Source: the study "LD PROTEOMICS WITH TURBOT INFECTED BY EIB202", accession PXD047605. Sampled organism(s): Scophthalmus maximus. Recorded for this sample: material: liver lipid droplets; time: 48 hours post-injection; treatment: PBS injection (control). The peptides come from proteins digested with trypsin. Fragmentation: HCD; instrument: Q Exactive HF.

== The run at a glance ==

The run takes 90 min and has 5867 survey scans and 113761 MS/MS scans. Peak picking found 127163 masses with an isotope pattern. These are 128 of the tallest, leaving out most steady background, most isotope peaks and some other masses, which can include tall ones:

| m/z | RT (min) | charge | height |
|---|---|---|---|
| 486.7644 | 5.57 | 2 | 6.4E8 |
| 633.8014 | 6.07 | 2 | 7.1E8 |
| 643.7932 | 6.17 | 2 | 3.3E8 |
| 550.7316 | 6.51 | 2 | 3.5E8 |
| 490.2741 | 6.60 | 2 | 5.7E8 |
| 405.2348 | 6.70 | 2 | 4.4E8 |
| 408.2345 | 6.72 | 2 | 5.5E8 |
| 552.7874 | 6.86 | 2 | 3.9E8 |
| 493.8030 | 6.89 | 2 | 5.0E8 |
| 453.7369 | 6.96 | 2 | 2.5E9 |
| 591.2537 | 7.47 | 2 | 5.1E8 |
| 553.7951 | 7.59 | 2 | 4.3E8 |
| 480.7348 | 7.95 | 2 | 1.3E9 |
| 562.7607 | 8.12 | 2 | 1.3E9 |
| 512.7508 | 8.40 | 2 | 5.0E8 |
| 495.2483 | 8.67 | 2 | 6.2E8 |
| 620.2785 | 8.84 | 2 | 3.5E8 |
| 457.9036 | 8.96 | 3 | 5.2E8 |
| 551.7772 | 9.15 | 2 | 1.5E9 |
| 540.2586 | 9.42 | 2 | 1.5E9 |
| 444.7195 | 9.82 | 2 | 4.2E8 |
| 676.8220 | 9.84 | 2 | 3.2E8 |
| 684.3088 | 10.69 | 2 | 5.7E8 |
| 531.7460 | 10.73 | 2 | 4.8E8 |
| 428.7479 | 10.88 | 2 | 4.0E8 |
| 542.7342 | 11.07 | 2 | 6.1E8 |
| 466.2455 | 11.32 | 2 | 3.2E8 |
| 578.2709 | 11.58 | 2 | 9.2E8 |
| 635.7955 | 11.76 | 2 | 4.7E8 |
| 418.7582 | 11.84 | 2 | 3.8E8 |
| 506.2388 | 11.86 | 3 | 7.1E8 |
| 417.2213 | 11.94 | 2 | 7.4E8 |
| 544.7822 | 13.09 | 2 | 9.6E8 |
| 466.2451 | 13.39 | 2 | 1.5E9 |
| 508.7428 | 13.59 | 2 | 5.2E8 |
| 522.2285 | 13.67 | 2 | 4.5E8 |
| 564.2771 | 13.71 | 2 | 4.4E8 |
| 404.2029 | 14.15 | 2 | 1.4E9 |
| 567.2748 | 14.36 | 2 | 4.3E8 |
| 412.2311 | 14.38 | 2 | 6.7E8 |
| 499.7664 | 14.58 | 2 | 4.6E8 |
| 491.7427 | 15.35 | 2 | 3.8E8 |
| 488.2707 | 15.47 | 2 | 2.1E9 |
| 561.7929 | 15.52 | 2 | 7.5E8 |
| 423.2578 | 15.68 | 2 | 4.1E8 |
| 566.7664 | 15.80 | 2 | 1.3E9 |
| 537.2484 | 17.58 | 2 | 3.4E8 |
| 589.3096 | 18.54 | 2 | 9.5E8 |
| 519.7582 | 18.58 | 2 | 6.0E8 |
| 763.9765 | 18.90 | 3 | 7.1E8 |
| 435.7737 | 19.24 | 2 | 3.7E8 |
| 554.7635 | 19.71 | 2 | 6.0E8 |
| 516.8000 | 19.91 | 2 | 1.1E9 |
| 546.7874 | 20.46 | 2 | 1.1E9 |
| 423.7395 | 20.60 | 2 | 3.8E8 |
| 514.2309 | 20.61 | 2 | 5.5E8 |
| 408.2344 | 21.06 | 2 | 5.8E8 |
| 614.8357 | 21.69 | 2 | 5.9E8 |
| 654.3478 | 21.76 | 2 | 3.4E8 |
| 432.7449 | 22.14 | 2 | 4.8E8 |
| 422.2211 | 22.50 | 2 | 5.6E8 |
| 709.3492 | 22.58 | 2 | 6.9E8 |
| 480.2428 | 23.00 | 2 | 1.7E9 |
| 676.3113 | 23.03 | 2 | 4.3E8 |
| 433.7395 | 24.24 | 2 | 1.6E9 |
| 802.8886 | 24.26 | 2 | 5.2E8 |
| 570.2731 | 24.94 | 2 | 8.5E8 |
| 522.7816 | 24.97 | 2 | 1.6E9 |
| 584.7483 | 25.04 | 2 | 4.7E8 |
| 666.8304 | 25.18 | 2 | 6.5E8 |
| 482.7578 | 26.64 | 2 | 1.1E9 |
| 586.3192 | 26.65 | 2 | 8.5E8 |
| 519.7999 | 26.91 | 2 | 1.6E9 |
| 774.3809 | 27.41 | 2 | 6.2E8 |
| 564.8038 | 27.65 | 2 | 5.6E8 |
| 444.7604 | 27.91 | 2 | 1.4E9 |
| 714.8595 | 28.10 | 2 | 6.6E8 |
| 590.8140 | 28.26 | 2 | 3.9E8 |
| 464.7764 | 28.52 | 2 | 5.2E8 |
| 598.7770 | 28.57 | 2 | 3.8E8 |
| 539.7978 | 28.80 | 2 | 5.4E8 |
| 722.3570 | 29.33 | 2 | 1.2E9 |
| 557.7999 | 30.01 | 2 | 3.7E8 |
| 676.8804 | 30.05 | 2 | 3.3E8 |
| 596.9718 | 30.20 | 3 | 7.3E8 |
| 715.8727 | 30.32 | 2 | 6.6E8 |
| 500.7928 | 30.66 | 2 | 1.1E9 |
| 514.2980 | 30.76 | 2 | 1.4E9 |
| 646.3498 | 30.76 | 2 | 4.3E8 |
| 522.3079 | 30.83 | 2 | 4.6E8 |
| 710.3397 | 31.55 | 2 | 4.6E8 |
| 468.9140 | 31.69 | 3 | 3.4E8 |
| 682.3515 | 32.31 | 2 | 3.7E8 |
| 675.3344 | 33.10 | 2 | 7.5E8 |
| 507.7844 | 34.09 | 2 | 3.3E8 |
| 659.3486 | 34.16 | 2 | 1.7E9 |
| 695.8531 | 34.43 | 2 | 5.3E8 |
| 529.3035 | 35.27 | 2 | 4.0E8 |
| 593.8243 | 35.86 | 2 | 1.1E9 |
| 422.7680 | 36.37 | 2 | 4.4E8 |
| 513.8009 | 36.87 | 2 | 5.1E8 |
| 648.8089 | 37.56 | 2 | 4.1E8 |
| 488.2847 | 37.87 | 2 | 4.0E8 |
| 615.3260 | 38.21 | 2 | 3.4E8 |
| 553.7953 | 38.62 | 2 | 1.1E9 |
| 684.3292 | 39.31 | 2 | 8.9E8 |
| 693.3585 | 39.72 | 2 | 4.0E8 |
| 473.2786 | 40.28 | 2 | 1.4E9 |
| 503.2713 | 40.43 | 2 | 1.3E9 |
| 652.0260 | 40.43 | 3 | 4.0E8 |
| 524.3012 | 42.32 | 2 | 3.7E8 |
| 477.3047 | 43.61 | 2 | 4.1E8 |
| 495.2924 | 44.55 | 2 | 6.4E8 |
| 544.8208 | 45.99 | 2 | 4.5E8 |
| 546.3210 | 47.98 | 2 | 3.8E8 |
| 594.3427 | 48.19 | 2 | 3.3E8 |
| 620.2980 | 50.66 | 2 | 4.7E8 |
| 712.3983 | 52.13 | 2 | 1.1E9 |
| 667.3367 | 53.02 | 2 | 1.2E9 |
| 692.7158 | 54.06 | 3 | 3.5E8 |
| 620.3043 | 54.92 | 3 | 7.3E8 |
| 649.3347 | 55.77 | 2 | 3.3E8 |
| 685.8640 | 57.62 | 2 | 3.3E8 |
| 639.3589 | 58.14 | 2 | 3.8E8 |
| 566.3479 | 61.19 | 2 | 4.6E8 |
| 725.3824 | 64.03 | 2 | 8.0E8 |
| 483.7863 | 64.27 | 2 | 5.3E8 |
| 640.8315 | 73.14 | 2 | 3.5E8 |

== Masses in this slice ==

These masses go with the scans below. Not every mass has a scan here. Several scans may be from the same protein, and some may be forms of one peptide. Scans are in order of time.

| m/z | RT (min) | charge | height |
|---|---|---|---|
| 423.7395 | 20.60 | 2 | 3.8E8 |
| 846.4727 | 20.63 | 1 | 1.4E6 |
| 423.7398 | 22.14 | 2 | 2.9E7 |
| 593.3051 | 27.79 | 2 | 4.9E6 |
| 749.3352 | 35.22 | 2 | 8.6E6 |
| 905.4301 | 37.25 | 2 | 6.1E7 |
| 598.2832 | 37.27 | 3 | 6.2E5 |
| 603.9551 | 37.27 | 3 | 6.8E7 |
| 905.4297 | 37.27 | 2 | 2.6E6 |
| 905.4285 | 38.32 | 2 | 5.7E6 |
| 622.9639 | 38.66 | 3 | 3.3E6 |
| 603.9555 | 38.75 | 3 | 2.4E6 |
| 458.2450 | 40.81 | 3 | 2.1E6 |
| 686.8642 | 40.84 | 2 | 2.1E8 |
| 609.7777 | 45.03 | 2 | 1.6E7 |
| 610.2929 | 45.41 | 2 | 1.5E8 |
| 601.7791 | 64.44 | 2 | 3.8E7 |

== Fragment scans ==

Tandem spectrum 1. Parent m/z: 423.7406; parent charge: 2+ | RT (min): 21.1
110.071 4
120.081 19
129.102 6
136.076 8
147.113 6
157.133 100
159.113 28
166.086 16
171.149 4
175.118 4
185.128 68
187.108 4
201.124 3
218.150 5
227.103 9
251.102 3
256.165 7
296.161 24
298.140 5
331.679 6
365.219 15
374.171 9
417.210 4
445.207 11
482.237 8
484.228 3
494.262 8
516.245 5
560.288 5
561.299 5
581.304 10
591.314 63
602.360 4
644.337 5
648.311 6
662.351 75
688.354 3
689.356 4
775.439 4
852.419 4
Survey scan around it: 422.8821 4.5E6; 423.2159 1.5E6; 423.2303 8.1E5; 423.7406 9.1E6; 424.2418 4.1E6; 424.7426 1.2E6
Peak annotations: y1 at 147.11, y2 at 218.15, y3 at 365.22, y4 at 494.26, y5 at 591.31, y5^2 at 296.16, y6 at 662.35, y6^2 at 331.68, y7 at 775.44, b2 at 185.13, b3 at 256.17, y1-H2O at 129.10, y2-NH3 at 201.12, y6-H2O at 644.34, a2 at 157.13, internal PE at 227.10, internal APE at 298.14, internal PEF at 374.17, internal APEF at 445.21, immonium F at 120.08
Best hit: ALAPEFAK
ID confidence: high, 99%
Protein: Protein disulfide-isomerase (F2P81_010754, A0A6A4T1H6)

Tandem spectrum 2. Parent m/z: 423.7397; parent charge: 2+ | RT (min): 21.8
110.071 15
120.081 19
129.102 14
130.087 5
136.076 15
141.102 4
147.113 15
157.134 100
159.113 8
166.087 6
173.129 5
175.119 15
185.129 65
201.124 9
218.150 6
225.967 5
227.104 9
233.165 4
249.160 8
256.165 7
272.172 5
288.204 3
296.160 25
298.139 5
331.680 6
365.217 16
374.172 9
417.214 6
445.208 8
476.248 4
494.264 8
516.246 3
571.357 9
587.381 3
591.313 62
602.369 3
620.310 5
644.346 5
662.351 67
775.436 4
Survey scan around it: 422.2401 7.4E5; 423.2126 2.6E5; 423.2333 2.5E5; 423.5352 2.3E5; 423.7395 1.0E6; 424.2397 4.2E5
The same precursor as scan 1. Recurring here: scan 1's y2, y3, y4, y5, y5^2, y6, y6^2 and y7.
Peak annotations: y1 at 147.11, y2 at 218.15, y3 at 365.22, y4 at 494.26, y5 at 591.31, y5^2 at 296.16, y6 at 662.35, y6^2 at 331.68, y7 at 775.44, b2 at 185.13, b3 at 256.17, y1-H2O at 129.10, y1-NH3 at 130.09, y2-NH3 at 201.12, y4-H2O at 476.25, y6-H2O at 644.35, a2 at 157.13, internal PE at 227.10, internal APE at 298.14, internal PEF at 374.17, internal APEF at 445.21, immonium F at 120.08
Best hit: ALAPEFAK
ID confidence: high, 99%
Protein: Protein disulfide-isomerase (F2P81_010754, A0A6A4T1H6)

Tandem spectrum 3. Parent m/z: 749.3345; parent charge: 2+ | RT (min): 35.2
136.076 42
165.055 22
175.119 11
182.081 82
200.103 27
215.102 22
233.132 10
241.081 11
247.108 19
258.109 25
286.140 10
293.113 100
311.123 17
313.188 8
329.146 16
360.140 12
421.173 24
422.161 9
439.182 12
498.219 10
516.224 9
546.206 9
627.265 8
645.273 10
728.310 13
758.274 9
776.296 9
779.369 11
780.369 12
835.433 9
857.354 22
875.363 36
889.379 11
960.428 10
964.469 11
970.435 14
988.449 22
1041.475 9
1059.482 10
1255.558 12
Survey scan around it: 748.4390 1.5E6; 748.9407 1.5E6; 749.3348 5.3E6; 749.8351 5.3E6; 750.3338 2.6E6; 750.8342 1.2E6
Peak annotations: y1 at 182.08, y2 at 311.12, y3 at 439.18, b2 at 215.10, b3 at 286.14, b6 at 645.27, b8 at 875.36, b9 at 988.45, b10 at 1059.48, y2-H2O at 293.11, y3-H2O at 421.17, b5-H2O at 498.22, b6-H2O at 627.27, b7-H2O at 728.31, b8-H2O at 857.35, b9-H2O at 970.44, b10-H2O at 1041.48, internal AQ at 200.10, internal QE at 258.11, internal LAQ at 313.19, internal AQE at 329.15, internal TEE at 360.14, immonium Y at 136.08
Best hit: VDATEETELAQEY
ID confidence: high, 99%
Protein: Protein disulfide-isomerase (F2P81_010754, A0A6A4T1H6)

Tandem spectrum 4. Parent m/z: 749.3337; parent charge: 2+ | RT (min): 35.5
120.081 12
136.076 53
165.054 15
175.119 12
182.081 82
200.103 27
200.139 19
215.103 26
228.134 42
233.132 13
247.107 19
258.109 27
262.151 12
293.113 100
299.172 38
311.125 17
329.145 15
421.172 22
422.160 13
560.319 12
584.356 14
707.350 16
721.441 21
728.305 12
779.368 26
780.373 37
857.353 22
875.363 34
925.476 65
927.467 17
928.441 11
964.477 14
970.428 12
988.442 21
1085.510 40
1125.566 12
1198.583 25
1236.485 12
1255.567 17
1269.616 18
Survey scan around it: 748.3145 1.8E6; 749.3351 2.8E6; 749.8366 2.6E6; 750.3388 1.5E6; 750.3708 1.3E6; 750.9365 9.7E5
Same precursor as scan 3 and at about the same time. Recurring here: that scan's b2, b8, b9, y1 and y2.
Peak annotations: y1 at 182.08, y2 at 311.13, b2 at 215.10, b8 at 875.36, b9 at 988.44, y2-H2O at 293.11, y3-H2O at 421.17, y3-NH3 at 422.16, b7-H2O at 728.31, b8-H2O at 857.35, b9-H2O at 970.43, internal AQ at 200.10, internal QE at 258.11, internal AQE at 329.15, immonium Y at 136.08
Best hit: VDATEETELAQEY
ID confidence: fairly high, 90%
Protein: Protein disulfide-isomerase (F2P81_010754, A0A6A4T1H6)

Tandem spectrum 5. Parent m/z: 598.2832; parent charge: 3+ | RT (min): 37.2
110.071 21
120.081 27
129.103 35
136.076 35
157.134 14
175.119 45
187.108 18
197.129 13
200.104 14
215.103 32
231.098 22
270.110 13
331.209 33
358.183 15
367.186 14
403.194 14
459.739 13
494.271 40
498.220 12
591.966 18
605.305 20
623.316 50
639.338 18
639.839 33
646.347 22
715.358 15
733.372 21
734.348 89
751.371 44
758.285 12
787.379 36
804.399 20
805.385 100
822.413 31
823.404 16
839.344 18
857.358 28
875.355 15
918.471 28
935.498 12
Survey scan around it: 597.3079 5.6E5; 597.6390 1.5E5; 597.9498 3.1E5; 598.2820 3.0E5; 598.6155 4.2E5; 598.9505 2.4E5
Peak annotations: no ion series assigned
Best hit: unassigned

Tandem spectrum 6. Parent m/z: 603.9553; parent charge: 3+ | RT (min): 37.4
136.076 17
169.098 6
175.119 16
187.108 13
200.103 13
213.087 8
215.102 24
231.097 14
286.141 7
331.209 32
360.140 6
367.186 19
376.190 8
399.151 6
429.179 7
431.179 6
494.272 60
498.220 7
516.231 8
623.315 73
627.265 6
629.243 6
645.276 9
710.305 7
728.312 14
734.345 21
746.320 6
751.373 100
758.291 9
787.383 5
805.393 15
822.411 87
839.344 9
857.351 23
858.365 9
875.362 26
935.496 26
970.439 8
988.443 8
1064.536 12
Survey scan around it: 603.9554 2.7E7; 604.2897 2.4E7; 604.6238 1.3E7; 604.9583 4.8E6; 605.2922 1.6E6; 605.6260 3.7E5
Compared with scan 3, the neutral mass is about 312.19 Da heavier. The peaks in common include that scan's b2, b3, b6, b8 and b9. Shifted by that mass: scan 3's y1 to 494.27 (y4 here), y2 to 623.32 (y5 here), y3 to 751.37 (y6 here).
Peak annotations: y1 at 175.12, y3 at 331.21, y4 at 494.27, y5 at 623.32, y6 at 751.37, y6^2 at 376.19, y7 at 822.41, y8 at 935.50, y9 at 1064.54, b2 at 215.10, b3 at 286.14, b5 at 516.23, b6 at 645.28, b7 at 746.32, b8 at 875.36, b9 at 988.44, y6-NH3 at 734.35, y6-H2O^2 at 367.19, b5-H2O at 498.22, b6-H2O at 627.27, b7-H2O at 728.31, b8-H2O at 857.35, b9-H2O at 970.44, a2 at 187.11, internal AQ at 200.10, internal TE-H2O at 213.09, internal TE at 231.10, internal TEE at 360.14, internal ATEE at 431.18, immonium Y at 136.08
Best hit: VDATEETELAQEYGVR
ID confidence: high, 99%
Protein: Protein disulfide-isomerase (F2P81_010754, A0A6A4T1H6)

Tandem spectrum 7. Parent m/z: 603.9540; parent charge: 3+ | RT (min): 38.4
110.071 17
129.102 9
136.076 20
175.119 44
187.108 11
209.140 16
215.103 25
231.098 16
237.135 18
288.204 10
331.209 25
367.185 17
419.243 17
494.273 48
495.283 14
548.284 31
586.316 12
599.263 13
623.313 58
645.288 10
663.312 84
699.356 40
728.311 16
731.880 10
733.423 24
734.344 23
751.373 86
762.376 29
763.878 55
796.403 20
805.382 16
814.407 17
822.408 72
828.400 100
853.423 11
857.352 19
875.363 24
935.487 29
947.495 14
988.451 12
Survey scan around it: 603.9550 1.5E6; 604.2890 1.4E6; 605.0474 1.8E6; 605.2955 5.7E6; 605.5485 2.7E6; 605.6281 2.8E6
Same precursor as scan 6. The peaks in common include scan 6's b9, y1, y3, y4, y5, y6, y7 and y8.
Peak annotations: y1 at 175.12, y3 at 331.21, y4 at 494.27, y5 at 623.31, y6 at 751.37, y7 at 822.41, y8 at 935.49, b2 at 215.10, b8 at 875.36, b9 at 988.45, y6-NH3 at 734.34, y6-H2O^2 at 367.19, y7-NH3 at 805.38, b7-H2O at 728.31, b8-H2O at 857.35, a2 at 187.11, internal TE at 231.10, immonium Y at 136.08
Best hit: VDATEETELAQEYGVR
ID confidence: high, 99%
Protein: Protein disulfide-isomerase (F2P81_010754, A0A6A4T1H6)

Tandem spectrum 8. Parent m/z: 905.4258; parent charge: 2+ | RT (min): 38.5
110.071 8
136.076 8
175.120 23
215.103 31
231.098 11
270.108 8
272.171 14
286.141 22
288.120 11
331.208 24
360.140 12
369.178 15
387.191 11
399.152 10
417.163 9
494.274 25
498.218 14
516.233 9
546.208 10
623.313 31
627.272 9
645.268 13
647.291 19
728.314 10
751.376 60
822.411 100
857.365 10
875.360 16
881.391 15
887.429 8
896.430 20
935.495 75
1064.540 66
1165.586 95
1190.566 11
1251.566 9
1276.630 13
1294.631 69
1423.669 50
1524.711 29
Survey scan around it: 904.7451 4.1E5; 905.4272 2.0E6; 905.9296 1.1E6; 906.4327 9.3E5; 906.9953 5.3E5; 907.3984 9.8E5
Same neutral mass as scan 7, at another charge and at about the same time. Recurring here: that scan's b8, y1, y3, y4, y5, y6, y7 and y8.
Peak annotations: y1 at 175.12, y3 at 331.21, y4 at 494.27, y5 at 623.31, y6 at 751.38, y7 at 822.41, y8 at 935.50, y9 at 1064.54, y10 at 1165.59, y11 at 1294.63, y12 at 1423.67, y13 at 1524.71, b2 at 215.10, b3 at 286.14, b4 at 387.19, b5 at 516.23, b6 at 645.27, b8 at 875.36, y11-H2O at 1276.63, b4-H2O at 369.18, b5-H2O at 498.22, b6-H2O at 627.27, b7-H2O at 728.31, b8-H2O at 857.37, precursor-H2O^2 at 896.43, internal TE at 231.10, internal DAT-H2O at 270.11, internal DAT at 288.12, internal TEE at 360.14, internal DATE at 417.16, immonium Y at 136.08
Best hit: VDATEETELAQEYGVR
ID confidence: high, 99%
Protein: Protein disulfide-isomerase (F2P81_010754, A0A6A4T1H6)

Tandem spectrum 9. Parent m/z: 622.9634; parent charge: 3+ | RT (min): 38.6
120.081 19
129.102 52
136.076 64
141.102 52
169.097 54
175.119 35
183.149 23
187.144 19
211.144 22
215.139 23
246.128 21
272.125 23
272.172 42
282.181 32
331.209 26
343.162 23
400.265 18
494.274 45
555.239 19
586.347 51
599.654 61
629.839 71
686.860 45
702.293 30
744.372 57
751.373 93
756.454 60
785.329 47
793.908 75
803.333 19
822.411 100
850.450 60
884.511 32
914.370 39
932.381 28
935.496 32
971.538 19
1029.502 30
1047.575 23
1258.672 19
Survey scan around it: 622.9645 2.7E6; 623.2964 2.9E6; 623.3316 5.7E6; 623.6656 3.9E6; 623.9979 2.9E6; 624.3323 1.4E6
Relative to scan 6, the neutral mass is about 57.02 Da heavier. Recurring here: that scan's y1, y3, y4, y6, y7 and y8. Moved by the same mass: that scan's b2 to 272.13, b3 to 343.16, b6 to 702.29, b7 to 803.33, b8 to 932.38.
Peak annotations: y1 at 175.12, y3 at 331.21, y4 at 494.27, y6 at 751.37, y7 at 822.41, y8 at 935.50, b2 at 272.13, b3 at 343.16, b6 at 702.29, b7 at 803.33, b8 at 932.38, b5-H2O at 555.24, b7-H2O at 785.33, b8-H2O at 914.37, a1 at 129.10, immonium Y at 136.08
Best hit: [Carbamidomethyl]-VDATEETELAQEYGVR
ID confidence: medium, 65%
Could also be: VD[Carbamidomethyl]ATEETELAQEYGVR - very low, 5%; other - very low, 30%
Protein: Protein disulfide-isomerase (F2P81_010754, A0A6A4T1H6), if the peptide is right

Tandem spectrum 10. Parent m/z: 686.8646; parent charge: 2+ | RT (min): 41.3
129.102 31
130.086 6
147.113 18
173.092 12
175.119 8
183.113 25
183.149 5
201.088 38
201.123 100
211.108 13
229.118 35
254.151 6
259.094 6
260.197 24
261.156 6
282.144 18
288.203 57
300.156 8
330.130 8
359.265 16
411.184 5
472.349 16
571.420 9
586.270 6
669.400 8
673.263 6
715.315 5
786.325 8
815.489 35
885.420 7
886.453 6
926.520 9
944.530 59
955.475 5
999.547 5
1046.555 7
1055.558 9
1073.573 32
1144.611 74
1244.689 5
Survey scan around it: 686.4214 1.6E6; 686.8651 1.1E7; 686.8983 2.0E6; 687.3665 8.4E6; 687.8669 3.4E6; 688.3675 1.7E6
Peak annotations: y1 at 147.11, y2 at 260.20, y3 at 359.27, y4 at 472.35, y5 at 571.42, y7 at 815.49, y8 at 944.53, y9 at 1073.57, y10 at 1144.61, b2 at 229.12, b3 at 300.16, y1-H2O at 129.10, y1-NH3 at 130.09, y8-H2O at 926.52, y9-H2O at 1055.56, b2-H2O at 211.11, b3-H2O at 282.14, b4-H2O at 411.18, a2 at 201.12, internal AE-CO at 173.09, internal AE at 201.09, internal EE at 259.09, internal AEE at 330.13
Best hit: EVAEEEDVLVLK
ID confidence: high, 99%
Protein: Protein disulfide-isomerase (F2P81_010754, A0A6A4T1H6)

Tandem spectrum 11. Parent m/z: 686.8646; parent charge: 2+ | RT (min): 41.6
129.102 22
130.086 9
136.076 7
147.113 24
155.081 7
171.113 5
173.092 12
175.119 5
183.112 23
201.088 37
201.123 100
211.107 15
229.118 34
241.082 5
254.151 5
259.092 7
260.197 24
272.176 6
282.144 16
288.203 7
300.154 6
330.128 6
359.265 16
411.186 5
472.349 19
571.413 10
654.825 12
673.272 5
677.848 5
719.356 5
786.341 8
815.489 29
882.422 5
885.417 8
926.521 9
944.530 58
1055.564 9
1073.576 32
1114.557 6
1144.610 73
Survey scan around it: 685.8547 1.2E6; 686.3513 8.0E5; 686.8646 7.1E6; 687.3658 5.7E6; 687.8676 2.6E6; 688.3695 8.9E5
Same precursor as scan 10 and at about the same time. Shared peaks include scan 10's y2, y3, y4, y5, y7, y8, y9 and y10.
Peak annotations: y1 at 147.11, y2 at 260.20, y3 at 359.27, y4 at 472.35, y5 at 571.41, y7 at 815.49, y8 at 944.53, y9 at 1073.58, y10 at 1144.61, b2 at 229.12, b3 at 300.15, y1-H2O at 129.10, y1-NH3 at 130.09, y8-H2O at 926.52, y9-H2O at 1055.56, b2-H2O at 211.11, b3-H2O at 282.14, b4-H2O at 411.19, a2 at 201.12, internal VA at 171.11, internal AE-CO at 173.09, internal AE at 201.09, internal EE-H2O at 241.08, internal EE at 259.09, internal AEE at 330.13
Best hit: EVAEEEDVLVLK
ID confidence: high, 99%
Protein: Protein disulfide-isomerase (F2P81_010754, A0A6A4T1H6)

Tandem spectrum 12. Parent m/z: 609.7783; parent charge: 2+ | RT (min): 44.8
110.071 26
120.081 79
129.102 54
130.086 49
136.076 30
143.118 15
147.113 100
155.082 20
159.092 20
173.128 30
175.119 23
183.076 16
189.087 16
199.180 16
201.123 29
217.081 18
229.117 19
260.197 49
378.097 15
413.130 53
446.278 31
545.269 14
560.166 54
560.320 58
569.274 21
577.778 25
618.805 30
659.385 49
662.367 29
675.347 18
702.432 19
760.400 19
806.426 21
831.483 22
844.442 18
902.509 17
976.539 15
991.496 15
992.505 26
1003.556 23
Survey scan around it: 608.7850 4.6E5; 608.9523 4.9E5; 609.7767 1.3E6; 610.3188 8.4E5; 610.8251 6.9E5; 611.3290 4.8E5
Peak annotations: y1 at 147.11, y2 at 260.20, y3 at 446.28, y4 at 560.32, y5 at 659.39, y6 at 806.43, b2 at 183.08, b4 at 413.13, b5 at 560.17, y1-H2O at 129.10, y1-NH3 at 130.09, a2 at 155.08, precursor-CH4SO^2 at 577.78, internal DDM[Oxidation] at 378.10, immonium W at 159.09
Best hit: [Gln->pyro-Glu]-QADDM[Oxidation]VNWLK
ID confidence: high, 99%
Protein: Protein disulfide-isomerase (F2P81_010754, A0A6A4T1H6)

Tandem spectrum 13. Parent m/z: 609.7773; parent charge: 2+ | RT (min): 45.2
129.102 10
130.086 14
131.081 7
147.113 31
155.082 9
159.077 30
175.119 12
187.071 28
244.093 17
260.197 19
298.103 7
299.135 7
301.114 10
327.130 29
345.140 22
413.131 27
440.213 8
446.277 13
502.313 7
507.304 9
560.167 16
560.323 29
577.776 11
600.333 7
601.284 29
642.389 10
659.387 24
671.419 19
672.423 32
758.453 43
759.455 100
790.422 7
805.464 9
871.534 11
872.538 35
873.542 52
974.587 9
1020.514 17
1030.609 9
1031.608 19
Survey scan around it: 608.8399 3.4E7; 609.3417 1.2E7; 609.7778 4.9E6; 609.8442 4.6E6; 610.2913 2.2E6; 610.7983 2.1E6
Same precursor as scan 12 and at about the same time. Shared peaks include that scan's b4, b5, y1, y2, y3, y4 and y5.
Peak annotations: y1 at 147.11, y2 at 260.20, y3 at 446.28, y4 at 560.32, y5 at 659.39, b3 at 298.10, b4 at 413.13, b5 at 560.17, y1-H2O at 129.10, y1-NH3 at 130.09, a2 at 155.08, precursor-CH4SO^2 at 577.78
Best hit: [Gln->pyro-Glu]-QADDM[Oxidation]VNWLK
ID confidence: high, 99%
Protein: Protein disulfide-isomerase (F2P81_010754, A0A6A4T1H6)
Probable second peptide in the scan: DAGTISGLNVLR (2+), giving y1 at 175.12, b2 at 187.07, b3 at 244.09, b4 at 345.14, y6 at 671.42, y7 at 758.45, y8 at 871.53

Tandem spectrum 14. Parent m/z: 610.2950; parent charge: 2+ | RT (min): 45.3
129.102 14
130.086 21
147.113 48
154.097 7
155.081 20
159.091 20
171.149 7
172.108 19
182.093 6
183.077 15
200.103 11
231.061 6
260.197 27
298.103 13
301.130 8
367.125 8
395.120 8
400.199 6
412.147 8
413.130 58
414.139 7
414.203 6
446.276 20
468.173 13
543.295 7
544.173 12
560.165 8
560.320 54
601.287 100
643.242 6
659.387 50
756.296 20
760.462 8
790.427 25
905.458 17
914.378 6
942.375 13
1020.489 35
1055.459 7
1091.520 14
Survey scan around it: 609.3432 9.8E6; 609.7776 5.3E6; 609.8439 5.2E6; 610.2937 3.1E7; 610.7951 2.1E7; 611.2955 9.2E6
Relative to scan 12, this peptide measures about 1.03 Da heavier. Shared peaks include scan 12's y1, y2, y3, y4 and y5.
Peak annotations: y1 at 147.11, y2 at 260.20, y3 at 446.28, y4 at 560.32, y5 at 659.39, y6 at 790.43, y7 at 905.46, y8 at 1020.49, y9 at 1091.52, b2 at 200.10, y1-H2O at 129.10, y1-NH3 at 130.09, y4-NH3 at 543.30, b2-H2O at 182.09, b2-NH3 at 183.08, b3-NH3 at 298.10, b4-H2O at 412.15, b4-NH3 at 413.13, b5-NH3 at 544.17, b6-NH3 at 643.24, b7-H2O at 756.30, b8-H2O at 942.38, b9-H2O at 1055.46, a2 at 172.11, precursor-H2O^2 at 601.29, internal DD at 231.06, internal NW at 301.13, internal VNW at 400.20, immonium W at 159.09
Best hit: QADDMVNWLK
ID confidence: high, 99%
Protein: Protein disulfide-isomerase (F2P81_010754, A0A6A4T1H6)

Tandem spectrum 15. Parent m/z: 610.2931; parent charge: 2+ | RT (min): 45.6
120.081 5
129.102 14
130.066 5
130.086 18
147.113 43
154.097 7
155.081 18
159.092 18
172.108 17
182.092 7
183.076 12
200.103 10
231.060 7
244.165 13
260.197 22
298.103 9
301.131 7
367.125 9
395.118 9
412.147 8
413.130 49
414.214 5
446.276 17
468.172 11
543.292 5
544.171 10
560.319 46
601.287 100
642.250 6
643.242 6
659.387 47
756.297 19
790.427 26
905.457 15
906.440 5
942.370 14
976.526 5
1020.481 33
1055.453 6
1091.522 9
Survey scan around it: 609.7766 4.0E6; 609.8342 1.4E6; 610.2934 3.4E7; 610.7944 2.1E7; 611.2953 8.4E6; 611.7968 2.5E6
Same precursor as scan 14 and at about the same time. The peaks in common include scan 14's y2, y3, y4, y5, y6, y7, y8 and y9.
Peak annotations: y1 at 147.11, y2 at 260.20, y3 at 446.28, y4 at 560.32, y5 at 659.39, y6 at 790.43, y7 at 905.46, y8 at 1020.48, y9 at 1091.52, b2 at 200.10, y1-H2O at 129.10, y1-NH3 at 130.09, y4-NH3 at 543.29, b2-H2O at 182.09, b2-NH3 at 183.08, b3-NH3 at 298.10, b4-H2O at 412.15, b4-NH3 at 413.13, b5-NH3 at 544.17, b6-H2O at 642.25, b6-NH3 at 643.24, b7-H2O at 756.30, b8-H2O at 942.37, b9-H2O at 1055.45, a2 at 172.11, precursor-H2O^2 at 601.29, internal DD at 231.06, internal NW at 301.13, internal NWL at 414.21, immonium W at 159.09
Best hit: QADDMVNWLK
ID confidence: high, 99%
Protein: Protein disulfide-isomerase (F2P81_010754, A0A6A4T1H6)

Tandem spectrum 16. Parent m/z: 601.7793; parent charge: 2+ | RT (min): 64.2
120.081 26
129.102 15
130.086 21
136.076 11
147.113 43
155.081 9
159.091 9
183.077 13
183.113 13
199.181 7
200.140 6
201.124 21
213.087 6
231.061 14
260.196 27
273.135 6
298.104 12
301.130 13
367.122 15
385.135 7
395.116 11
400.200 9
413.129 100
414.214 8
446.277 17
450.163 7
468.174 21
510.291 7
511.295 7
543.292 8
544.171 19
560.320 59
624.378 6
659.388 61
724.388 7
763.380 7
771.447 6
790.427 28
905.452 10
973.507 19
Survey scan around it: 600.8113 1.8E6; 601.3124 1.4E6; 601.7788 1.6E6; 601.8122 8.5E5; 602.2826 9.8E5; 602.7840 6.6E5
Relative to scan 13, the neutral mass is about 16.00 Da lighter. The peaks in common include that scan's b3, b4, y1, y2, y3, y4 and y5. Moved by the same mass: that scan's b5 to 544.17.
Peak annotations: y1 at 147.11, y2 at 260.20, y3 at 446.28, y4 at 560.32, y5 at 659.39, y6 at 790.43, y7 at 905.45, b2 at 183.08, b3 at 298.10, b4 at 413.13, b5 at 544.17, y1-H2O at 129.10, y1-NH3 at 130.09, y4-NH3 at 543.29, b4-H2O at 395.12, a2 at 155.08, a4 at 385.14, internal DD at 231.06, internal NW-CO at 273.14, internal NW at 301.13, internal VNW at 400.20, internal NWL at 414.21, immonium W at 159.09
Best hit: [Gln->pyro-Glu]-QADDMVNWLK
ID confidence: high, 99%
Protein: Protein disulfide-isomerase (F2P81_010754, A0A6A4T1H6)

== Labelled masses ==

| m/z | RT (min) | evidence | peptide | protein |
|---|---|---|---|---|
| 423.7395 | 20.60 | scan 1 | ALAPEFAK | Protein disulfide-isomerase (A0A6A4T1H6) |
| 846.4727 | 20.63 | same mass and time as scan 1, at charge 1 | ALAPEFAK | Protein disulfide-isomerase (A0A6A4T1H6) |
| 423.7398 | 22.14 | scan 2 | ALAPEFAK | Protein disulfide-isomerase (A0A6A4T1H6) |
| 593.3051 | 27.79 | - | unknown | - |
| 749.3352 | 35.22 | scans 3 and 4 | VDATEETELAQEY | Protein disulfide-isomerase (A0A6A4T1H6) |
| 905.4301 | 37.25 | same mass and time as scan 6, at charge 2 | VDATEETELAQEYGVR | Protein disulfide-isomerase (A0A6A4T1H6) |
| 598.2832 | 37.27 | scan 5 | unknown | - |
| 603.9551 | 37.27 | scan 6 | VDATEETELAQEYGVR | Protein disulfide-isomerase (A0A6A4T1H6) |
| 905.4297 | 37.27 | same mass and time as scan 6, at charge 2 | VDATEETELAQEYGVR | Protein disulfide-isomerase (A0A6A4T1H6) |
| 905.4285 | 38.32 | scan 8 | VDATEETELAQEYGVR | Protein disulfide-isomerase (A0A6A4T1H6) |
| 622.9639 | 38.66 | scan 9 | [Carbamidomethyl]-VDATEETELAQEYGVR (uncertain) | Protein disulfide-isomerase (A0A6A4T1H6), if the peptide is right |
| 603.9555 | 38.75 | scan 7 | VDATEETELAQEYGVR | Protein disulfide-isomerase (A0A6A4T1H6) |
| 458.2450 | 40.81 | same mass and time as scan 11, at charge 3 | EVAEEEDVLVLK | Protein disulfide-isomerase (A0A6A4T1H6) |
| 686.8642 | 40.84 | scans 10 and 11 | EVAEEEDVLVLK | Protein disulfide-isomerase (A0A6A4T1H6) |
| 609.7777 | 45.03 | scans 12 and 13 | [Gln->pyro-Glu]-QADDM[Oxidation]VNWLK | Protein disulfide-isomerase (A0A6A4T1H6) |
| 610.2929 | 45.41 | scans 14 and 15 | QADDMVNWLK | Protein disulfide-isomerase (A0A6A4T1H6) |
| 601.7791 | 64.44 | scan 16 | [Gln->pyro-Glu]-QADDMVNWLK | Protein disulfide-isomerase (A0A6A4T1H6) |

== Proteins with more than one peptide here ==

- Scans 1, 2, 3, 4, 6, 7, 8, 10, 11, 12, 13, 14, 15 and 16: 5 peptides of Protein disulfide-isomerase (F2P81_010754, A0A6A4T1H6). These scans cover residues 17-28, 56-63, 80-95 and 119-128 of its 693 residues. Scan 9 may belong here too.